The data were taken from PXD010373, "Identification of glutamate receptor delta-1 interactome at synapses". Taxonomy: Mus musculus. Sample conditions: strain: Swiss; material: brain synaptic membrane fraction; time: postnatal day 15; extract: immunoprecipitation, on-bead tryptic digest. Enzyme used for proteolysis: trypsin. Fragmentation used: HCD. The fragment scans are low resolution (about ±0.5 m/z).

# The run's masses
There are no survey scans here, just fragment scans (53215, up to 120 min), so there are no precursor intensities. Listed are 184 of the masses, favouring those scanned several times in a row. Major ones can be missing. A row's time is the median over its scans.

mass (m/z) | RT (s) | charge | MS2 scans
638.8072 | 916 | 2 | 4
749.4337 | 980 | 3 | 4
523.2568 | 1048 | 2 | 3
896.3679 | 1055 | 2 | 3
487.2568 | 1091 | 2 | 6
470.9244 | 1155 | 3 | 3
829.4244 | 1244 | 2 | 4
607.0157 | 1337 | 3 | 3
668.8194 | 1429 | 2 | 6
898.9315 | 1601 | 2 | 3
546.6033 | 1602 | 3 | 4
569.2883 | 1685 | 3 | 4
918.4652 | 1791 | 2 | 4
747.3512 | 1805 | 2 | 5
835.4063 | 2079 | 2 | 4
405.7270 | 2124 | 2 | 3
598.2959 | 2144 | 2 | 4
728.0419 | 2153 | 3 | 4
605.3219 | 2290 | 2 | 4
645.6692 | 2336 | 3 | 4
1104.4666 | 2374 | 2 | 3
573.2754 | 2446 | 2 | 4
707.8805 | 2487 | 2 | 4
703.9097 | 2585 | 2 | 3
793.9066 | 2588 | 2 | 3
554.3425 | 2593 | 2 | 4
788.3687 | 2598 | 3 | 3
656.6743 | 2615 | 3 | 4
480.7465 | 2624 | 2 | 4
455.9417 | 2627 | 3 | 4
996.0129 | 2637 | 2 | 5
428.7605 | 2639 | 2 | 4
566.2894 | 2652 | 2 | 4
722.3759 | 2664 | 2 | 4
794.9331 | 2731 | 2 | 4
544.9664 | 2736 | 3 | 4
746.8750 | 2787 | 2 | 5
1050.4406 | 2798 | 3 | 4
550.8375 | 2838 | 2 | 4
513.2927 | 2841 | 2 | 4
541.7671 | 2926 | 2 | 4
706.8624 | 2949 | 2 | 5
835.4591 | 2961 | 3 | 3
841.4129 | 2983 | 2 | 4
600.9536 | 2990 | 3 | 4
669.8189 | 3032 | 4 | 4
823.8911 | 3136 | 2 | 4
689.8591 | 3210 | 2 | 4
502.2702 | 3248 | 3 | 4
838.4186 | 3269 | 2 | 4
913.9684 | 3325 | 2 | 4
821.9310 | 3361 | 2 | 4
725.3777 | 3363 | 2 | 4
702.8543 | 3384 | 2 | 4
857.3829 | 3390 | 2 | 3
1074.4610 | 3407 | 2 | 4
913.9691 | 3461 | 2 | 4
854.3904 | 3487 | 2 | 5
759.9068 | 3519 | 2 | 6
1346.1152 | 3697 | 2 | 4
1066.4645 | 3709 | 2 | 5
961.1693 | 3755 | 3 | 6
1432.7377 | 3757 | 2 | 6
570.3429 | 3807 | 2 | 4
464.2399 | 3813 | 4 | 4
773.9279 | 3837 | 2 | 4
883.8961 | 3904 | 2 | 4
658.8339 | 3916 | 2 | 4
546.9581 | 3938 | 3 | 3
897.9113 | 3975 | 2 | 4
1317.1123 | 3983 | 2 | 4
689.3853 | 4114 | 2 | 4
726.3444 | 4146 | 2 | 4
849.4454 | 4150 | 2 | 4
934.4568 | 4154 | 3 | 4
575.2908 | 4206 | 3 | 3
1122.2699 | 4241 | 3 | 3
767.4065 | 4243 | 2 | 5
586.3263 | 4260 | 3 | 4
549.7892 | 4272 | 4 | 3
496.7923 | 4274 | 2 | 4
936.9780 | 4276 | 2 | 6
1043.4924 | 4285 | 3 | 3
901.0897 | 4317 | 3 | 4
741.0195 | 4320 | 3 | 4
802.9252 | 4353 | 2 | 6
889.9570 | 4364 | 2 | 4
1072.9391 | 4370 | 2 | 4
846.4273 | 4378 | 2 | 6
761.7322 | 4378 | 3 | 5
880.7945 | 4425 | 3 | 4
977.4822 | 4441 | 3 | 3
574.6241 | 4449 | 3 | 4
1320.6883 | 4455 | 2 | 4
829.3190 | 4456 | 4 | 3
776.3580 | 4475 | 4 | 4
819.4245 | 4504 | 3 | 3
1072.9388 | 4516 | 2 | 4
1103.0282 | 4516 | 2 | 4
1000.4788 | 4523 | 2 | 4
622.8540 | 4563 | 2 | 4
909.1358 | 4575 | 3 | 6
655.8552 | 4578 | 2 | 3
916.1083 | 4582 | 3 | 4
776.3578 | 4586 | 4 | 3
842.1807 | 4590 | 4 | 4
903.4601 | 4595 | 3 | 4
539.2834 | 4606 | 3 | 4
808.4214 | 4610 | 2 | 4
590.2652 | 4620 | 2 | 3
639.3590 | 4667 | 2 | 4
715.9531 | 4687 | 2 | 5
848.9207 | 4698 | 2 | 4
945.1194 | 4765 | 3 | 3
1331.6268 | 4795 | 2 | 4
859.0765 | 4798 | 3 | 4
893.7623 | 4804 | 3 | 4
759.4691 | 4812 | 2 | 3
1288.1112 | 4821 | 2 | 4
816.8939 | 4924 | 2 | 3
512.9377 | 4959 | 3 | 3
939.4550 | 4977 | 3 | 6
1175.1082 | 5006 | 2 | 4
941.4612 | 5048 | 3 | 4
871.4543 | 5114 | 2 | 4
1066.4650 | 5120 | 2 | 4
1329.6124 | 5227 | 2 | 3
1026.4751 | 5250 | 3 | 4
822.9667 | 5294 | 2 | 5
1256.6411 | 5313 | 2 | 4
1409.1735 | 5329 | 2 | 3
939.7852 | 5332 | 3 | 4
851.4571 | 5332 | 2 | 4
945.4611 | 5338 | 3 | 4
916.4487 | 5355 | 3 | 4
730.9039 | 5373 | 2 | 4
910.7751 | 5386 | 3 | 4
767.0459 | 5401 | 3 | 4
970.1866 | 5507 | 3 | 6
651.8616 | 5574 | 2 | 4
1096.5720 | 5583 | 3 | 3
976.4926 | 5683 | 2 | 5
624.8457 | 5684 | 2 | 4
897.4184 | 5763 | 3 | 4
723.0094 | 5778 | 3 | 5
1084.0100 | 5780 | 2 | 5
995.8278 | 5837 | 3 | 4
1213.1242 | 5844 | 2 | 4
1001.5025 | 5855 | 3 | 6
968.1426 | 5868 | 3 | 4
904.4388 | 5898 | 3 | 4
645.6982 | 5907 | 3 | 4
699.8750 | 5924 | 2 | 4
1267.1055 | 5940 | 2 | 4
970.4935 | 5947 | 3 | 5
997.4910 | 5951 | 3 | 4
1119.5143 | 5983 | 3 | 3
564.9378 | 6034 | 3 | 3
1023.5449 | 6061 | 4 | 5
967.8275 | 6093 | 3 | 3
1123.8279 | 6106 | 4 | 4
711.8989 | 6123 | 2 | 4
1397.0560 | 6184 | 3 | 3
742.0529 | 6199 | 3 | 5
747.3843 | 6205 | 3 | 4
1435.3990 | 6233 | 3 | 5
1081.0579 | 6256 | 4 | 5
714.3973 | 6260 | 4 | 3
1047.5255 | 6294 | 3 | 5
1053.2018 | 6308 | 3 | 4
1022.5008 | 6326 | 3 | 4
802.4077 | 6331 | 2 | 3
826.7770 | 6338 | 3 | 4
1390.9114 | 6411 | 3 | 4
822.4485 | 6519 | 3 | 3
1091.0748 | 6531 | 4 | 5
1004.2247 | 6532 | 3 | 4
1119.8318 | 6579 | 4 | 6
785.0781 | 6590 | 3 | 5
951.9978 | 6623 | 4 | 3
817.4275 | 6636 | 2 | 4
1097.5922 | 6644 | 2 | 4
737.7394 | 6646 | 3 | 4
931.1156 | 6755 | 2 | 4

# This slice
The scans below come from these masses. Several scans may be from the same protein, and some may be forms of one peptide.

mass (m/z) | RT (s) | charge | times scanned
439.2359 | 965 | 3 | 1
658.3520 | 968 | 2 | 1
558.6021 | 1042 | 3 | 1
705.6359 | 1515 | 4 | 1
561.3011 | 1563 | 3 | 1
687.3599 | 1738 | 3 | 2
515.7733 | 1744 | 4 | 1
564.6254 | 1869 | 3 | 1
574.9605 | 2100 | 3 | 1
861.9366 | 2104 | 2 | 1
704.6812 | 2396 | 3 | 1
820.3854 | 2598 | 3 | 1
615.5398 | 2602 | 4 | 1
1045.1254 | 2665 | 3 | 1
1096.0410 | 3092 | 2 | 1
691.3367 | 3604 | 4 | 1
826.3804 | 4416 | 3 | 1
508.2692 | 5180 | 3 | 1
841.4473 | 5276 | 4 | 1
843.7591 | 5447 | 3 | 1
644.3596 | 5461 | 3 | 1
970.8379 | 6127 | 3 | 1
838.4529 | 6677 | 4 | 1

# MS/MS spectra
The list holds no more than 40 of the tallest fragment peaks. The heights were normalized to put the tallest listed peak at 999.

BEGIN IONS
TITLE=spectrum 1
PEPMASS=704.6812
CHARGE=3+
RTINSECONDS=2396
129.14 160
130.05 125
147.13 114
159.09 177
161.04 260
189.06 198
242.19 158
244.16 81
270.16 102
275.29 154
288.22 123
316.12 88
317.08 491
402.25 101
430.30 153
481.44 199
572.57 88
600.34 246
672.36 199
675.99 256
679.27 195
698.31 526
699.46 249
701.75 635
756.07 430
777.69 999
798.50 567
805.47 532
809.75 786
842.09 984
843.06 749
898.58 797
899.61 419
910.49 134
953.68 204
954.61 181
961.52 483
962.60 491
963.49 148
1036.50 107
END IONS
Fragment ions:
147.13 y1+ +K
275.29 y2+ +K
600.34 y5+ +PLD
961.52 y8+ +PYT
481.44 y8++
675.99 y12++
798.50 y15++ +GST
842.09 y16++ +S
898.58 y17++ +L
962.60 y18++ +Q
189.06 b2+ +GM
317.08 b3+ +Q
159.09 b3++
430.30 b4+ +L
805.47 b16++
129.14 y1-H2O+
953.68 y18-H2O++
910.49 b18-H2O++
161.04 a2+
402.25 a4+
Proposed sequence: GMQLSGSTSNSTPYTPLDKK 99%
From: Bridge-like lipid transfer protein family member 1 (Bltp1, A0A1D5RMC4)

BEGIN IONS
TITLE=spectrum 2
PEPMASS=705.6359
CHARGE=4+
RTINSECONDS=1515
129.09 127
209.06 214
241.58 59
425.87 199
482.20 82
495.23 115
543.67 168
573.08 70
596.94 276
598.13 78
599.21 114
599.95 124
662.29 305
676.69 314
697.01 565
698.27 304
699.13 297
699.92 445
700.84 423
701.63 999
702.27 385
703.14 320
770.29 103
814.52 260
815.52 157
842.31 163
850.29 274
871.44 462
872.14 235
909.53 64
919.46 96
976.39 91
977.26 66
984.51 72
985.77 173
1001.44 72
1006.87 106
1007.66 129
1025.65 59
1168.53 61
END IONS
Fragment ions:
482.20 y4+
241.58 y4++
850.29 y8+
425.87 y8++
596.94 y12++
1006.87 y19++
842.31 y24+++
871.44 y25+++ +S
209.06 b2+ +AH
495.23 b5+ +SAQ
814.52 b15++
985.77 b19++
919.46 y9-H2O+
662.29 b7-NH3+
976.39 b19-H2O++
543.67 b15+++ or y16-H2O+++
Proposed sequence: AHSAQIAKPIRPGHYPASSPTAVHAVR 90%
From: Kinesin heavy chain isoform 5C (Kif5c, P28738)

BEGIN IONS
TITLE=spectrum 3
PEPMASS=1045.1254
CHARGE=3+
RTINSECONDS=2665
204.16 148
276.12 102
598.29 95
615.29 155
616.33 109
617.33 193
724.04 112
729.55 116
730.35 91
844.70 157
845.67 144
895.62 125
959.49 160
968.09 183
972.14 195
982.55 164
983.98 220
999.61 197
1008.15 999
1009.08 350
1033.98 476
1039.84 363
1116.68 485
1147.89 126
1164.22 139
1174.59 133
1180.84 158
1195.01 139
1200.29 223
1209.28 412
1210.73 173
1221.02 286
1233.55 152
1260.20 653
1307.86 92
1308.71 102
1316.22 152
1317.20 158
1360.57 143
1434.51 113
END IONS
Fragment ions:
276.12 y2+ +TR
615.29 y5+ +PLE
729.55 y6+ +N
1233.55 y10+
617.33 y10++
895.62 y15++
959.49 y16++ +Q
1008.15 y17++ +P
1180.84 y20++ +ESE
1209.28 y21++ +G
1316.22 y23++ +LT
1260.20 b23++
1308.71 b24++ +P
1200.29 y21-H2O++
598.29 b6-H2O+ or y5-NH3+
Proposed sequence: VDNSSLTGESEPQTRSPDC(triox)THDNPLETR 40%
From: Sodium/potassium-transporting ATPase subunit alpha-3 (Atp1a3, Q6PIC6), if the peptide is right

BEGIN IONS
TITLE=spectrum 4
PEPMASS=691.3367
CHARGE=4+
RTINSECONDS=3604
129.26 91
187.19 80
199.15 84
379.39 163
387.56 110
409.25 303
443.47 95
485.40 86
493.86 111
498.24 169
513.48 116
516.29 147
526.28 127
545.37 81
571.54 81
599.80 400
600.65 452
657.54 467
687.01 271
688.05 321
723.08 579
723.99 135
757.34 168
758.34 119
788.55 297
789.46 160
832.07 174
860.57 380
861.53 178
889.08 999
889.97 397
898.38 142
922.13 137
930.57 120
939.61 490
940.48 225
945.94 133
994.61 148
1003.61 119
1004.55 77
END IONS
Fragment ions:
409.25 y3+ +HPR
571.54 y10++
599.80 y11++ +G
657.54 y12++ +D
723.08 y13++ +M
788.55 y14++ +M
526.28 y14+++
832.07 y15++ +S
860.57 y16++ +G
889.08 y17++ +G
939.61 y18++ +T
1003.61 y19++ +Q
199.15 b2+ +TP
516.29 b5+ +MSV
757.34 b7+ +LQ
379.39 b7++
443.47 b8++ +Q
930.57 y18-H2O++
994.61 y19-H2O++
498.24 b5-H2O+
687.01 precursor-H2O++++
Proposed sequence: TPMSVLQQTGGSMMDGPGPRIPDHPR 99%
From: Serine/arginine repetitive matrix protein 2 (Srrm2, Q8BTI8)

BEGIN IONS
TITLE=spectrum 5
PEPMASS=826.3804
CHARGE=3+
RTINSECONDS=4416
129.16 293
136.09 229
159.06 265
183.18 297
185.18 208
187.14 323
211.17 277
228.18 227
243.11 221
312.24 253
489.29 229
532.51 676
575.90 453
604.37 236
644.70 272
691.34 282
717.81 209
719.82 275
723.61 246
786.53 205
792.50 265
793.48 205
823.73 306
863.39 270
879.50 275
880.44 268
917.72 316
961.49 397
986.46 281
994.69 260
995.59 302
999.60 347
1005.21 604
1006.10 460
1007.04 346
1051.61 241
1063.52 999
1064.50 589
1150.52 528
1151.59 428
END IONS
Fragment ions:
604.37 y6+
691.34 y7+ +S
792.50 y8+ +T
879.50 y9+ +S
1063.52 y11+ +PS
532.51 y11++
1150.52 y12+ +S
575.90 y12++
489.29 b4+
228.18 y2-H2O+
986.46 y20-NH3++ or y20-H2O++
1064.50 y11+ isotope
1151.59 y12+ isotope
Proposed sequence: DMNQPSSSFFSVSPSSTSSATVAR 90%
From: Double-stranded RNA-binding protein Staufen homolog 2 (Stau2, Q8CJ67)

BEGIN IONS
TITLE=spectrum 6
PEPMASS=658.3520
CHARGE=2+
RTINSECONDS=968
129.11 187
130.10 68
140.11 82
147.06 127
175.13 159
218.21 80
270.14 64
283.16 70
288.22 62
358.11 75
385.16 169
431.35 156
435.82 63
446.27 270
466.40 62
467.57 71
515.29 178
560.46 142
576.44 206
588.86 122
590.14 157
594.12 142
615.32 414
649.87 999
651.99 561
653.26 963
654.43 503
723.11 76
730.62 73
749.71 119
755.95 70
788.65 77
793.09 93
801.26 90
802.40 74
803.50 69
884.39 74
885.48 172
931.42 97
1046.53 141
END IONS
Fragment ions:
175.13 y1+ +R
431.35 y3+ +KQ
560.46 y4+ +E
931.42 y7+ +EIE
466.40 y7++
1046.53 y8+ +D
270.14 b2+ +LR
385.16 b3+ +D
885.48 b7+
Proposed sequence: LRDEIEEKQR 99%
From: Kinesin heavy chain isoform 5C (Kif5c, P28738)

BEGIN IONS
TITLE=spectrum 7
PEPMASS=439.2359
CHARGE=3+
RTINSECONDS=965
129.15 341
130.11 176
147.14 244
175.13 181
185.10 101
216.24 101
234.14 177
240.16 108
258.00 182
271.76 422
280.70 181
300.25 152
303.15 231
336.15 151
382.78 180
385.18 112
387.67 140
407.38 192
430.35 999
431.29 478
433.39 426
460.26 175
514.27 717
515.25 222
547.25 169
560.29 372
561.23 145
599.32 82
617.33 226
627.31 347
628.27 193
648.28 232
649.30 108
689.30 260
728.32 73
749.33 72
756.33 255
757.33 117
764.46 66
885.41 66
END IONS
Same neutral mass as scan 6, in a different charge state and at about the same time. Shared peaks include scan 6's b3+, b7+, y1+, y3+ and y4+.
Fragment ions:
175.13 y1+ +R
303.15 y2+ +Q
431.29 y3+ +K
216.24 y3++
560.29 y4+ +E
280.70 y4++
689.30 y5+ +E
385.18 b3+ +LRD
514.27 b4+ +E
627.31 b5+ +I
756.33 b6+ +E
885.41 b7+ +E
336.15 y5-H2O++
728.32 a6+
433.39 precursor-H2O+++
515.25 b4+ isotope
561.23 y4+ isotope
757.33 b6+ isotope
Proposed sequence: LRDEIEEKQR 99%
From: Kinesin heavy chain isoform 5C (Kif5c, P28738)

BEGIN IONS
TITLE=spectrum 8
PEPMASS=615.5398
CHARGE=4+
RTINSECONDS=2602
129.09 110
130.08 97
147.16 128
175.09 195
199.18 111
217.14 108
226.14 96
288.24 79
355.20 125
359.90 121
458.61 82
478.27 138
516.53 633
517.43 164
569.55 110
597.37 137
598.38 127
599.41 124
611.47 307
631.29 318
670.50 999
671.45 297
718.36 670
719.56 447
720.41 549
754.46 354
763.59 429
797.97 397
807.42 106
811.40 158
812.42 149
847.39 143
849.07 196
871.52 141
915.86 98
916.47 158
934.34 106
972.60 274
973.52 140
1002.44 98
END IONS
Fragment ions:
175.09 y1+ +R
288.24 y2+ +I
631.29 y5+ +DNN
718.36 y6+ +S
359.90 y6++
847.39 y7+ +E
934.34 y8+ +S
670.50 b11++
763.59 b13++ +VS
871.52 b15++ +SE
972.60 b17++ +SD
916.47 y8-H2O+
754.46 b13-H2O++
797.97 b14-H2O++
Proposed sequence: STQWHRPSLMDVSSESDNNIR 90%
From: E3 ubiquitin-protein ligase NEDD4-like (Nedd4l, Q8CFI0)

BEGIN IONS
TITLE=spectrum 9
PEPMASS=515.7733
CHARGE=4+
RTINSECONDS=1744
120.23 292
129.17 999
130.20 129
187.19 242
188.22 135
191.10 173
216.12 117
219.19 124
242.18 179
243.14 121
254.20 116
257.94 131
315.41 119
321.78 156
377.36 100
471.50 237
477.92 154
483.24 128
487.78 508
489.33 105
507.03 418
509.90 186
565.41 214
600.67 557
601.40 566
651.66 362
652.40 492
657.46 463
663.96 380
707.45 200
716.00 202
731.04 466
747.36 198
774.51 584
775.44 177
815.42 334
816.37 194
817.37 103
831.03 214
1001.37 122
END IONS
Fragment ions:
321.78 y6++
1001.37 y9+ +DDE
565.41 y10++ +K
600.67 y11++ +A
657.46 y12++ +I
731.04 y13++ +F
487.78 y13+++
774.51 y14++ +S
831.03 y15++ +L
242.18 b2+ +LK
747.36 b7+
129.17 y1-H2O+
815.42 b16-H2O++
120.23 immonium F
Proposed sequence: LKGTLSFIAKDDEGATHEK 99%
From: AP-3 complex subunit delta-1 (Ap3d1, O54774)

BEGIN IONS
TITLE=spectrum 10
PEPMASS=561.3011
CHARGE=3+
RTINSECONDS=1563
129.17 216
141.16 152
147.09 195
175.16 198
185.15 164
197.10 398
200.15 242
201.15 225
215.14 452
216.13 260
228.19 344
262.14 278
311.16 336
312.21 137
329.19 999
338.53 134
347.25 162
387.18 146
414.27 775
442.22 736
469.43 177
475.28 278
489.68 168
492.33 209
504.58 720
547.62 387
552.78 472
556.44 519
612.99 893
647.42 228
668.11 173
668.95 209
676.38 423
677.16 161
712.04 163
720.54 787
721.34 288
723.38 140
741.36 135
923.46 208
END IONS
Fragment ions:
147.09 y1+ +K
741.36 y6+
492.33 y8++ +EL
556.44 y9++ +Q
612.99 y10++ +L
720.54 y12++ +SQ
723.38 y6-H2O+
923.46 b8-H2O+
215.14 a2+
Proposed sequence: ELSQLQELSNHQKK 98%
From: Kinesin heavy chain isoform 5C (Kif5c, P28738)

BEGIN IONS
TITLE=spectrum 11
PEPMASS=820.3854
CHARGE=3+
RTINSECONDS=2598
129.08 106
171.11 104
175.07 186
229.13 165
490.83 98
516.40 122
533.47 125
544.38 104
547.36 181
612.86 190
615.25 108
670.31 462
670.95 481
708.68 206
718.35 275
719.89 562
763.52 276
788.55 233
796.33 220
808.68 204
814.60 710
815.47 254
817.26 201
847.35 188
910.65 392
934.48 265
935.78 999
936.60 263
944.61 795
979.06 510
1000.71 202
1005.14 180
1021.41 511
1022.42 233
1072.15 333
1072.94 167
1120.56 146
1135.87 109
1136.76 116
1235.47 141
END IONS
The same neutral mass as scan 8, at another charge and at about the same time. Shared peaks include that scan's b11++, b13++, y1+, y6+, y7+ and y8+.
Fragment ions:
175.07 y1+ +R
516.40 y4+ +NNI
718.35 y6+ +SD
847.35 y7+ +E
934.48 y8+ +S
1021.41 y9+ +S
1120.56 y10+ +V
1235.47 y11+ +D
910.65 y16++
979.06 y17++ +H
1072.15 y18++ +W
1135.87 y19++ +Q
796.33 b6+
490.83 b8++ +PS
547.36 b9++ +L
612.86 b10++ +M
670.31 b11++ +D
719.89 b12++ +V
763.52 b13++ +S
171.11 b2-H2O+
814.60 precursor-H2O+++
1022.42 y9+ isotope
Proposed sequence: STQWHRPSLMDVSSESDNNIR 99%
From: E3 ubiquitin-protein ligase NEDD4-like (Nedd4l, Q8CFI0)

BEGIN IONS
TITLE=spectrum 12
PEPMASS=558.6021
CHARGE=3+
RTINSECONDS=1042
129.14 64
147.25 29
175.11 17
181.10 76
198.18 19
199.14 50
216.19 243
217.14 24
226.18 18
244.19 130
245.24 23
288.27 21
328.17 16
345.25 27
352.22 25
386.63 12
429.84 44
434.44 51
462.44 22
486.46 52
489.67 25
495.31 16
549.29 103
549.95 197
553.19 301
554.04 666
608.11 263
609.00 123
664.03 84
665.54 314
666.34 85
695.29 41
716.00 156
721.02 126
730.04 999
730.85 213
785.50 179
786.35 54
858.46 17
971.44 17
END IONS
Fragment ions:
147.25 y1+ +K
244.19 y2+ +P
434.44 y7++
608.11 y10++ +MSE
665.54 y11++ +D
730.04 y12++ +E
216.19 b2+ +SQ
345.25 b3+ +E
716.00 b12++
129.14 y1-H2O+
721.02 y12-H2O++
199.14 b2-NH3+
Proposed sequence: SQEDMSEPVRRDPK 90%

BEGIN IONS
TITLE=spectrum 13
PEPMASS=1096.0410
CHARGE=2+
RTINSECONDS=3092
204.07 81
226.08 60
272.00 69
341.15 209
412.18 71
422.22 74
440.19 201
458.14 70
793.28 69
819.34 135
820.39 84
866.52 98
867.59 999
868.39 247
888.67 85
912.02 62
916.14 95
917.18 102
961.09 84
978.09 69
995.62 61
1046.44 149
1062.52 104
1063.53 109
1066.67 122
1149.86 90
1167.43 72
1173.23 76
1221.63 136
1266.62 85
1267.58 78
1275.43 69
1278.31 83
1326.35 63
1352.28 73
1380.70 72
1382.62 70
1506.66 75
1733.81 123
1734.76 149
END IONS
Fragment ions:
819.34 y8+
1062.52 y11+ +SGV
1266.62 y13+ +GF
1380.70 y14+ +N
1733.81 y17+ +PQQ
867.59 y17++
917.18 y18++ +V
272.00 b3+ +SLA
458.14 b5+ +SV
341.15 b4-H2O+
440.19 b5-H2O+
793.28 b8-H2O+
820.39 y8+ isotope
1267.58 y13+ isotope
1734.76 y17+ isotope
Proposed sequence: SLASVPQQNGFSGVSETAGAQR 90%
From: Synaptopodin-2 (Synpo2, Q91YE8)

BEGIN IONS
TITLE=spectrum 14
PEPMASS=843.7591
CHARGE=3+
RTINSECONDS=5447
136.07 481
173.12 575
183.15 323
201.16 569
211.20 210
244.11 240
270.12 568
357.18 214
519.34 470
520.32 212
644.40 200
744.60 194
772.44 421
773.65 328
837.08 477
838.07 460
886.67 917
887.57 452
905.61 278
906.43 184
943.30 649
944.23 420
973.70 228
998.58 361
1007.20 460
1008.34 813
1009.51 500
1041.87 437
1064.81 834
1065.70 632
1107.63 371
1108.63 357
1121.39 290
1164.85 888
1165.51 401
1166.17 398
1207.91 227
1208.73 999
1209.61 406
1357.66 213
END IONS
Fragment ions:
943.30 y18++
1008.34 y19++ +E
644.40 b5+
1064.81 y20++ or b20++
Proposed sequence: QLC(cam)LELRAAWGELDAGDTGARAR 60%
From: Growth/differentiation factor 6 (Gdf6, P43028), if the peptide is right

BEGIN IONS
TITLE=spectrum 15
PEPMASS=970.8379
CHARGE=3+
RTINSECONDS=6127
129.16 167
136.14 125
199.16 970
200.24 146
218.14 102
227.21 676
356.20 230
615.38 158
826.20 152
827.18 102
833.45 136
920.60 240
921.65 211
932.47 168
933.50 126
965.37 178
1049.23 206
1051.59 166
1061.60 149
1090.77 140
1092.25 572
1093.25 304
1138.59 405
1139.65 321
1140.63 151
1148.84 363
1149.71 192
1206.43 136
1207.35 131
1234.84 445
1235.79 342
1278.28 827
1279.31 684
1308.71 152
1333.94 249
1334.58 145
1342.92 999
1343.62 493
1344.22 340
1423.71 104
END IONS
Fragment ions:
218.14 y2+ +AK
833.45 y7+
920.60 y8+ +S
1051.59 y9+ +M
1138.59 y10+ +S
1308.71 y12+ +GI
1423.71 y13+ +D
826.20 y15++ +KV
1092.25 y20++
1148.84 y21++ +L
1206.43 y22++ +D
1234.84 y23++ +G
1278.28 y24++ +S
1342.92 y25++ +E
227.21 b2+ +LL
356.20 b3+ +E
615.38 b6+ +SGD
129.16 y1-H2O+
199.16 a2+
1139.65 y10+ isotope
Proposed sequence: LLESGDLSMNSIKVDGISMSFQNLLAK 99%
From: AP-3 complex subunit delta-1 (Ap3d1, O54774)

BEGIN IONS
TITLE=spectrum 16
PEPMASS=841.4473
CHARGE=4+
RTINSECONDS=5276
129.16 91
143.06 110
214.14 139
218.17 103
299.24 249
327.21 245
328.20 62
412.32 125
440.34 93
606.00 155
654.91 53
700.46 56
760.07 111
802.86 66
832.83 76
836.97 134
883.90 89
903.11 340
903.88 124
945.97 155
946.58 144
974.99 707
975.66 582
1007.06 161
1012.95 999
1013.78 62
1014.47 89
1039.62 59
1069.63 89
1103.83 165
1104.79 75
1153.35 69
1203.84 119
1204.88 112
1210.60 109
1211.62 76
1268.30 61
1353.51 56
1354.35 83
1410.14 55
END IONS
Fragment ions:
218.17 y2+ +AK
700.46 y6+
1014.47 y9+ +SQV
1210.60 y11+ +PV
606.00 y11++
654.91 y18+++
1103.83 y20++ +ED
1153.35 y21++ +V
1203.84 y22++ +T
802.86 y22+++
1268.30 y23++ +E
883.90 y24+++ +N
903.11 y25+++ +G
945.97 y26+++ +E
974.99 y27+++ +S
1012.95 y28+++ +I
1069.63 y30+++ +GI
214.14 b3+ +GVG
327.21 b4+ +I
440.34 b5+ +I
299.24 a4+
412.32 a5+
129.16 a2+ or y1-H2O+
836.97 precursor-H2O++++
1211.62 y11+ isotope
Proposed sequence: GVGIISEGNETVEDIAARLNIPVSQVNPRDAK at M+1 55%; GVGIISEGNETVEDIAARLN(deam)IPVSQVNPRDAK 20%; GVGIISEGN(deam)ETVEDIAARLNIPVSQVNPRDAK 10%
From: Sodium/potassium-transporting ATPase subunit alpha-3 (Atp1a3, Q6PIC6)

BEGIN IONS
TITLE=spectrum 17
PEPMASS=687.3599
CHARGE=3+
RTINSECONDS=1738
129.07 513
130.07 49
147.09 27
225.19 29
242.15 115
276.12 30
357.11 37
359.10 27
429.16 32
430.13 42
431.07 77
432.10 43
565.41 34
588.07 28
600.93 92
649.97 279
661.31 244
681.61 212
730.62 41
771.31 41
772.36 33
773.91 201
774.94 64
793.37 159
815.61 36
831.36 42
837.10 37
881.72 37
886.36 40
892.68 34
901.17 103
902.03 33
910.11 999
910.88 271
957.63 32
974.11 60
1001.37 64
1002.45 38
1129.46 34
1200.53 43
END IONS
The same neutral mass as scan 9, at another charge and at about the same time. The peaks in common include scan 9's b2+, y9+, y10++, y11++ and y15++.
Fragment ions:
147.09 y1+ +K
276.12 y2+ +E
771.31 y7+
886.36 y8+ +D
1001.37 y9+ +D
1129.46 y10+ +K
565.41 y10++
1200.53 y11+ +A
600.93 y11++
831.36 y15++
910.11 y17++ +GT
974.11 y18++ +K
649.97 y18+++
242.15 b2+ +LK
773.91 b15++
957.63 b18++ +THE
129.07 y1-H2O+
901.17 y17-H2O++
225.19 b2-NH3+
681.61 precursor-H2O+++
1002.45 y9+ isotope
Proposed sequence: LKGTLSFIAKDDEGATHEK 99%
From: AP-3 complex subunit delta-1 (Ap3d1, O54774)

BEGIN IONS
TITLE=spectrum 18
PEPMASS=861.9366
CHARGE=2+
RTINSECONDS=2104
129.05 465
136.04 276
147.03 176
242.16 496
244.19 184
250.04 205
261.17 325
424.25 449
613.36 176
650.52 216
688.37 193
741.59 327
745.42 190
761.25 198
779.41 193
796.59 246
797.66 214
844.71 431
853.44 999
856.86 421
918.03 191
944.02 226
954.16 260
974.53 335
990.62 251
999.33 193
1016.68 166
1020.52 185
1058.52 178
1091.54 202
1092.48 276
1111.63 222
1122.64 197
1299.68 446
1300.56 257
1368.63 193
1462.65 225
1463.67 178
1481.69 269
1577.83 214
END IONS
Fragment ions:
147.03 y1+ +K
261.17 y2+ +N
424.25 y3+ +Y
1111.63 y9+
1368.63 y11+ +EQ
1481.69 y12+ +L
242.16 b2+ +LQ
1299.68 b11+
650.52 b11++
1462.65 b12+ +Y
129.05 y1-H2O+
244.19 y2-NH3+
796.59 y13-H2O++
741.59 y12++ or b6+
136.04 immonium Y
1300.56 b11+ isotope
1463.67 b12+ isotope
Proposed sequence: LQLEQERLSSDYNK 99%
From: Kinesin heavy chain isoform 5C (Kif5c, P28738)

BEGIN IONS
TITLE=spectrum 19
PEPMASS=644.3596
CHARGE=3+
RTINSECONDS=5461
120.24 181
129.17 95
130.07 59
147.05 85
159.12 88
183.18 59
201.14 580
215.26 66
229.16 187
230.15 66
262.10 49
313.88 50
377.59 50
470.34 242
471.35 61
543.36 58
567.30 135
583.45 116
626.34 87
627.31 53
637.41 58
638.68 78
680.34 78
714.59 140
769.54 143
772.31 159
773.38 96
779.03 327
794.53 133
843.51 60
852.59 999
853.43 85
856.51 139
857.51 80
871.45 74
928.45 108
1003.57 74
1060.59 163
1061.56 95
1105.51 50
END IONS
Fragment ions:
147.05 y1+ +K
470.34 y4+ +PLL
583.45 y5+ +L
769.54 y6+ +W
856.51 y7+ +S
1003.57 y8+ +F
1060.59 y9+ +G
543.36 b5+
772.31 b7+ +TQ
871.45 b8+ +V
928.45 b9+ +G
129.17 y1-H2O+
626.34 b6-H2O+
638.68 precursor-H2O+++
120.24 immonium F
159.12 immonium W
471.35 y4+ isotope
773.38 b7+ isotope
857.51 y7+ isotope
1061.56 y9+ isotope
Proposed sequence: KDAVETQVGFSWLPLLK 99%
From: Dedicator of cytokinesis protein 9 (Dock9, Q8BIK4)

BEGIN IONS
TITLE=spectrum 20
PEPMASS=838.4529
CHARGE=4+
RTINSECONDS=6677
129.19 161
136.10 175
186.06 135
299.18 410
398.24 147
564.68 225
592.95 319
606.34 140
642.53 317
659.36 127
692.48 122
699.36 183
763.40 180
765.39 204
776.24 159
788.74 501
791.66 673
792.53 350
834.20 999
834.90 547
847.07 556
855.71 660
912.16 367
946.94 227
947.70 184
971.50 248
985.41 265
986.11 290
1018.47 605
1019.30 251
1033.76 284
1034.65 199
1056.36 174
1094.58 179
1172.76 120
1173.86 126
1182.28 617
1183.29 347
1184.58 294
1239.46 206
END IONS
Fragment ions:
606.34 y5+
1184.58 y11+
592.95 y11++
642.53 y12++ +V
791.66 y15++ +GQL
855.71 y16++ +Q
912.16 y17++ +L
1033.76 y19++ +DQ
1182.28 y22++ +PSL
788.74 y22+++
946.94 y26+++
985.41 y27+++ +D
1018.47 y28+++ +V
186.06 b2+ +QG
299.18 b3+ +L
398.24 b4+ +V
1172.76 b11+
765.39 b14++ +LDQ
659.36 b6-NH3+
971.50 b9-NH3+
564.68 y10++ or y16-H2O+++
834.20 precursor-H2O++++
136.10 immonium Y
Proposed sequence: QGLVDYAKLPSLDQLQGQLVGGLTHLMAQTR 99%
From: Large ribosomal subunit protein uL10m (Mrpl10, Q3TBW2)

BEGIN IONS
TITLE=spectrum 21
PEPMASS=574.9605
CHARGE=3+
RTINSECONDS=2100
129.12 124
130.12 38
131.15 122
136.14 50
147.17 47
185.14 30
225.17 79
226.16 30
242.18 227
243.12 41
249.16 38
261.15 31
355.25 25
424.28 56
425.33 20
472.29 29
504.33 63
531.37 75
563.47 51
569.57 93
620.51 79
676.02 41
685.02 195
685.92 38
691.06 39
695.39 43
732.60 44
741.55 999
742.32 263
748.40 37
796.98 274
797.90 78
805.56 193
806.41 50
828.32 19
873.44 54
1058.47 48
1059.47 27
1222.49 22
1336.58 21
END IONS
The same neutral mass as scan 18, in a different charge state and at about the same time. Recurring here: scan 18's b2+, y1+, y2+ and y3+.
Fragment ions:
147.17 y1+ +K
261.15 y2+ +N
131.15 y2++
424.28 y3+ +Y
620.51 y10++
685.02 y11++ +E
805.56 y13++ +QL
242.18 b2+ +LQ
355.25 b3+ +L
129.12 y1-H2O+
695.39 y6-H2O+
676.02 y11-H2O++
225.17 b2-NH3+
741.55 y12++ or b6+
136.14 immonium Y
425.33 y3+ isotope
Proposed sequence: LQLEQERLSSDYNK 99%
From: Kinesin heavy chain isoform 5C (Kif5c, P28738)

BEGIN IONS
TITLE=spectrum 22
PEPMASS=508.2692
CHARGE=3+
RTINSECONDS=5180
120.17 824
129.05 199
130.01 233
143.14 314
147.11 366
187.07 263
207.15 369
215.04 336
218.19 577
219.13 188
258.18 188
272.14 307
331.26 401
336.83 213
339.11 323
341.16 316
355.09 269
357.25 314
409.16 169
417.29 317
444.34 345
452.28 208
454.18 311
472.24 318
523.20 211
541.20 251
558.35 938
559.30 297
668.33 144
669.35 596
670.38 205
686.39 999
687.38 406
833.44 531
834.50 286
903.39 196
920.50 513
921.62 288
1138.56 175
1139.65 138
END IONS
Compared with scan 15, the neutral mass is about 1387.71 Da lighter. The peaks in common include scan 15's y2+, y7+, y8+ and y10+.
Fragment ions:
147.11 y1+ +K
218.19 y2+ +A
331.26 y3+ +L
444.34 y4+ +L
558.35 y5+ +N
686.39 y6+ +Q
833.44 y7+ +F
417.29 y7++
920.50 y8+ +S
1138.56 y10+ +SM
215.04 b2+ +VD
272.14 b3+ +G
472.24 b5+ +IS
129.05 y1-H2O+
130.01 y1-NH3+
668.33 y6-H2O+
669.35 y6-NH3+
454.18 b5-H2O+
336.83 b7-H2O++
187.07 a2+
120.17 immonium F
559.30 y5+ isotope
670.38 y6-NH3+ isotope
687.38 y6+ isotope
834.50 y7+ isotope
921.62 y8+ isotope
1139.65 y10+ isotope
Proposed sequence: VDGISMSFQNLLAK 99%
From: AP-3 complex subunit delta-1 (Ap3d1, O54774)

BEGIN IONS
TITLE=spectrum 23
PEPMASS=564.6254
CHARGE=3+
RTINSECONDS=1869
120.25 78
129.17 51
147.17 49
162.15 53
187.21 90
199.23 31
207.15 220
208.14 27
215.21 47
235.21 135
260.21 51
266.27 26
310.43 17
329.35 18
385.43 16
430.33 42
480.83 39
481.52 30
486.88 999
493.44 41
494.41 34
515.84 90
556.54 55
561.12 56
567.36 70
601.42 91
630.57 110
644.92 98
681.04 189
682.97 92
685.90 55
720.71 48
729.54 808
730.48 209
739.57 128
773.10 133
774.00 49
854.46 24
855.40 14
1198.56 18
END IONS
Fragment ions:
147.17 y1+ +K
260.21 y2+ +L
630.57 y11++
681.04 y12++ +T
729.54 y13++ +P
486.88 y13+++
773.10 y14++ +S
515.84 y14+++
235.21 b2+ +FS
561.12 b5+ +PTQ
129.17 y1-H2O+
207.15 a2+
Proposed sequence: FSPTQDRPESSTVLK 95%
From: Serine/arginine repetitive matrix protein 2 (Srrm2, Q8BTI8)

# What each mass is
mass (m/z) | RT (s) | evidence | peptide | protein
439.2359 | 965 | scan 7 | LRDEIEEKQR | Kif5c
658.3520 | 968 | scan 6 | LRDEIEEKQR | Kif5c
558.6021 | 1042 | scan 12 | SQEDMSEPVRRDPK | -
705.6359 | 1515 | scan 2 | AHSAQIAKPIRPGHYPASSPTAVHAVR | Kif5c
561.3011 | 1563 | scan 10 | ELSQLQELSNHQKK | Kif5c
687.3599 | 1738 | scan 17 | LKGTLSFIAKDDEGATHEK | Ap3d1
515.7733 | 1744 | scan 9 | LKGTLSFIAKDDEGATHEK | Ap3d1
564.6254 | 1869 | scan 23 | FSPTQDRPESSTVLK | Srrm2
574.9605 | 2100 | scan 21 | LQLEQERLSSDYNK | Kif5c
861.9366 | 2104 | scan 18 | LQLEQERLSSDYNK | Kif5c
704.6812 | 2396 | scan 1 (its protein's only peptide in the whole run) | GMQLSGSTSNSTPYTPLDKK | Bltp1 (rests on one peptide)
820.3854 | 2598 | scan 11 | STQWHRPSLMDVSSESDNNIR | Nedd4l
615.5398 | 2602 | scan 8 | STQWHRPSLMDVSSESDNNIR | Nedd4l
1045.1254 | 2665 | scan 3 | VDNSSLTGESEPQTRSPDC(triox)THDNPLETR (only a guess) | Atp1a3, if the peptide is right
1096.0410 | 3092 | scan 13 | SLASVPQQNGFSGVSETAGAQR | Synpo2
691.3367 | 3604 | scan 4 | TPMSVLQQTGGSMMDGPGPRIPDHPR | Srrm2
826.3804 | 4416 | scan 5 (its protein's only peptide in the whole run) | DMNQPSSSFFSVSPSSTSSATVAR | Stau2 (rests on one peptide)
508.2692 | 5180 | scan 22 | VDGISMSFQNLLAK | Ap3d1
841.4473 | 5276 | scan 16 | GVGIISEGNETVEDIAARLNIPVSQVNPRDAK at M+1 (modification uncertain) | Atp1a3
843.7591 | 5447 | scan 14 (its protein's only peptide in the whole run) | QLC(cam)LELRAAWGELDAGDTGARAR (uncertain) | Gdf6, if the peptide is right (rests on one peptide)
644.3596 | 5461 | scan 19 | KDAVETQVGFSWLPLLK | Dock9
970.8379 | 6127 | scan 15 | LLESGDLSMNSIKVDGISMSFQNLLAK | Ap3d1
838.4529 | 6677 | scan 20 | QGLVDYAKLPSLDQLQGQLVGGLTHLMAQTR | Mrpl10

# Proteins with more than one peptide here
- Scans 2, 6, 7, 10, 18 and 21: 4 peptides of Kinesin heavy chain isoform 5C (Kif5c, P28738). These scans cover residues 531-544, 720-729, 741-754 and 916-942 of its 956 residues.
- Scans 4 and 23: 2 peptides of Serine/arginine repetitive matrix protein 2 (Srrm2, Q8BTI8). These scans cover residues 1150-1164 and 2096-2121 of its 2703 residues.
- Scans 9, 15, 17 and 22: 3 peptides of AP-3 complex subunit delta-1 (Ap3d1, O54774). These scans cover residues 1063-1081 and 1107-1133 of its 1199 residues.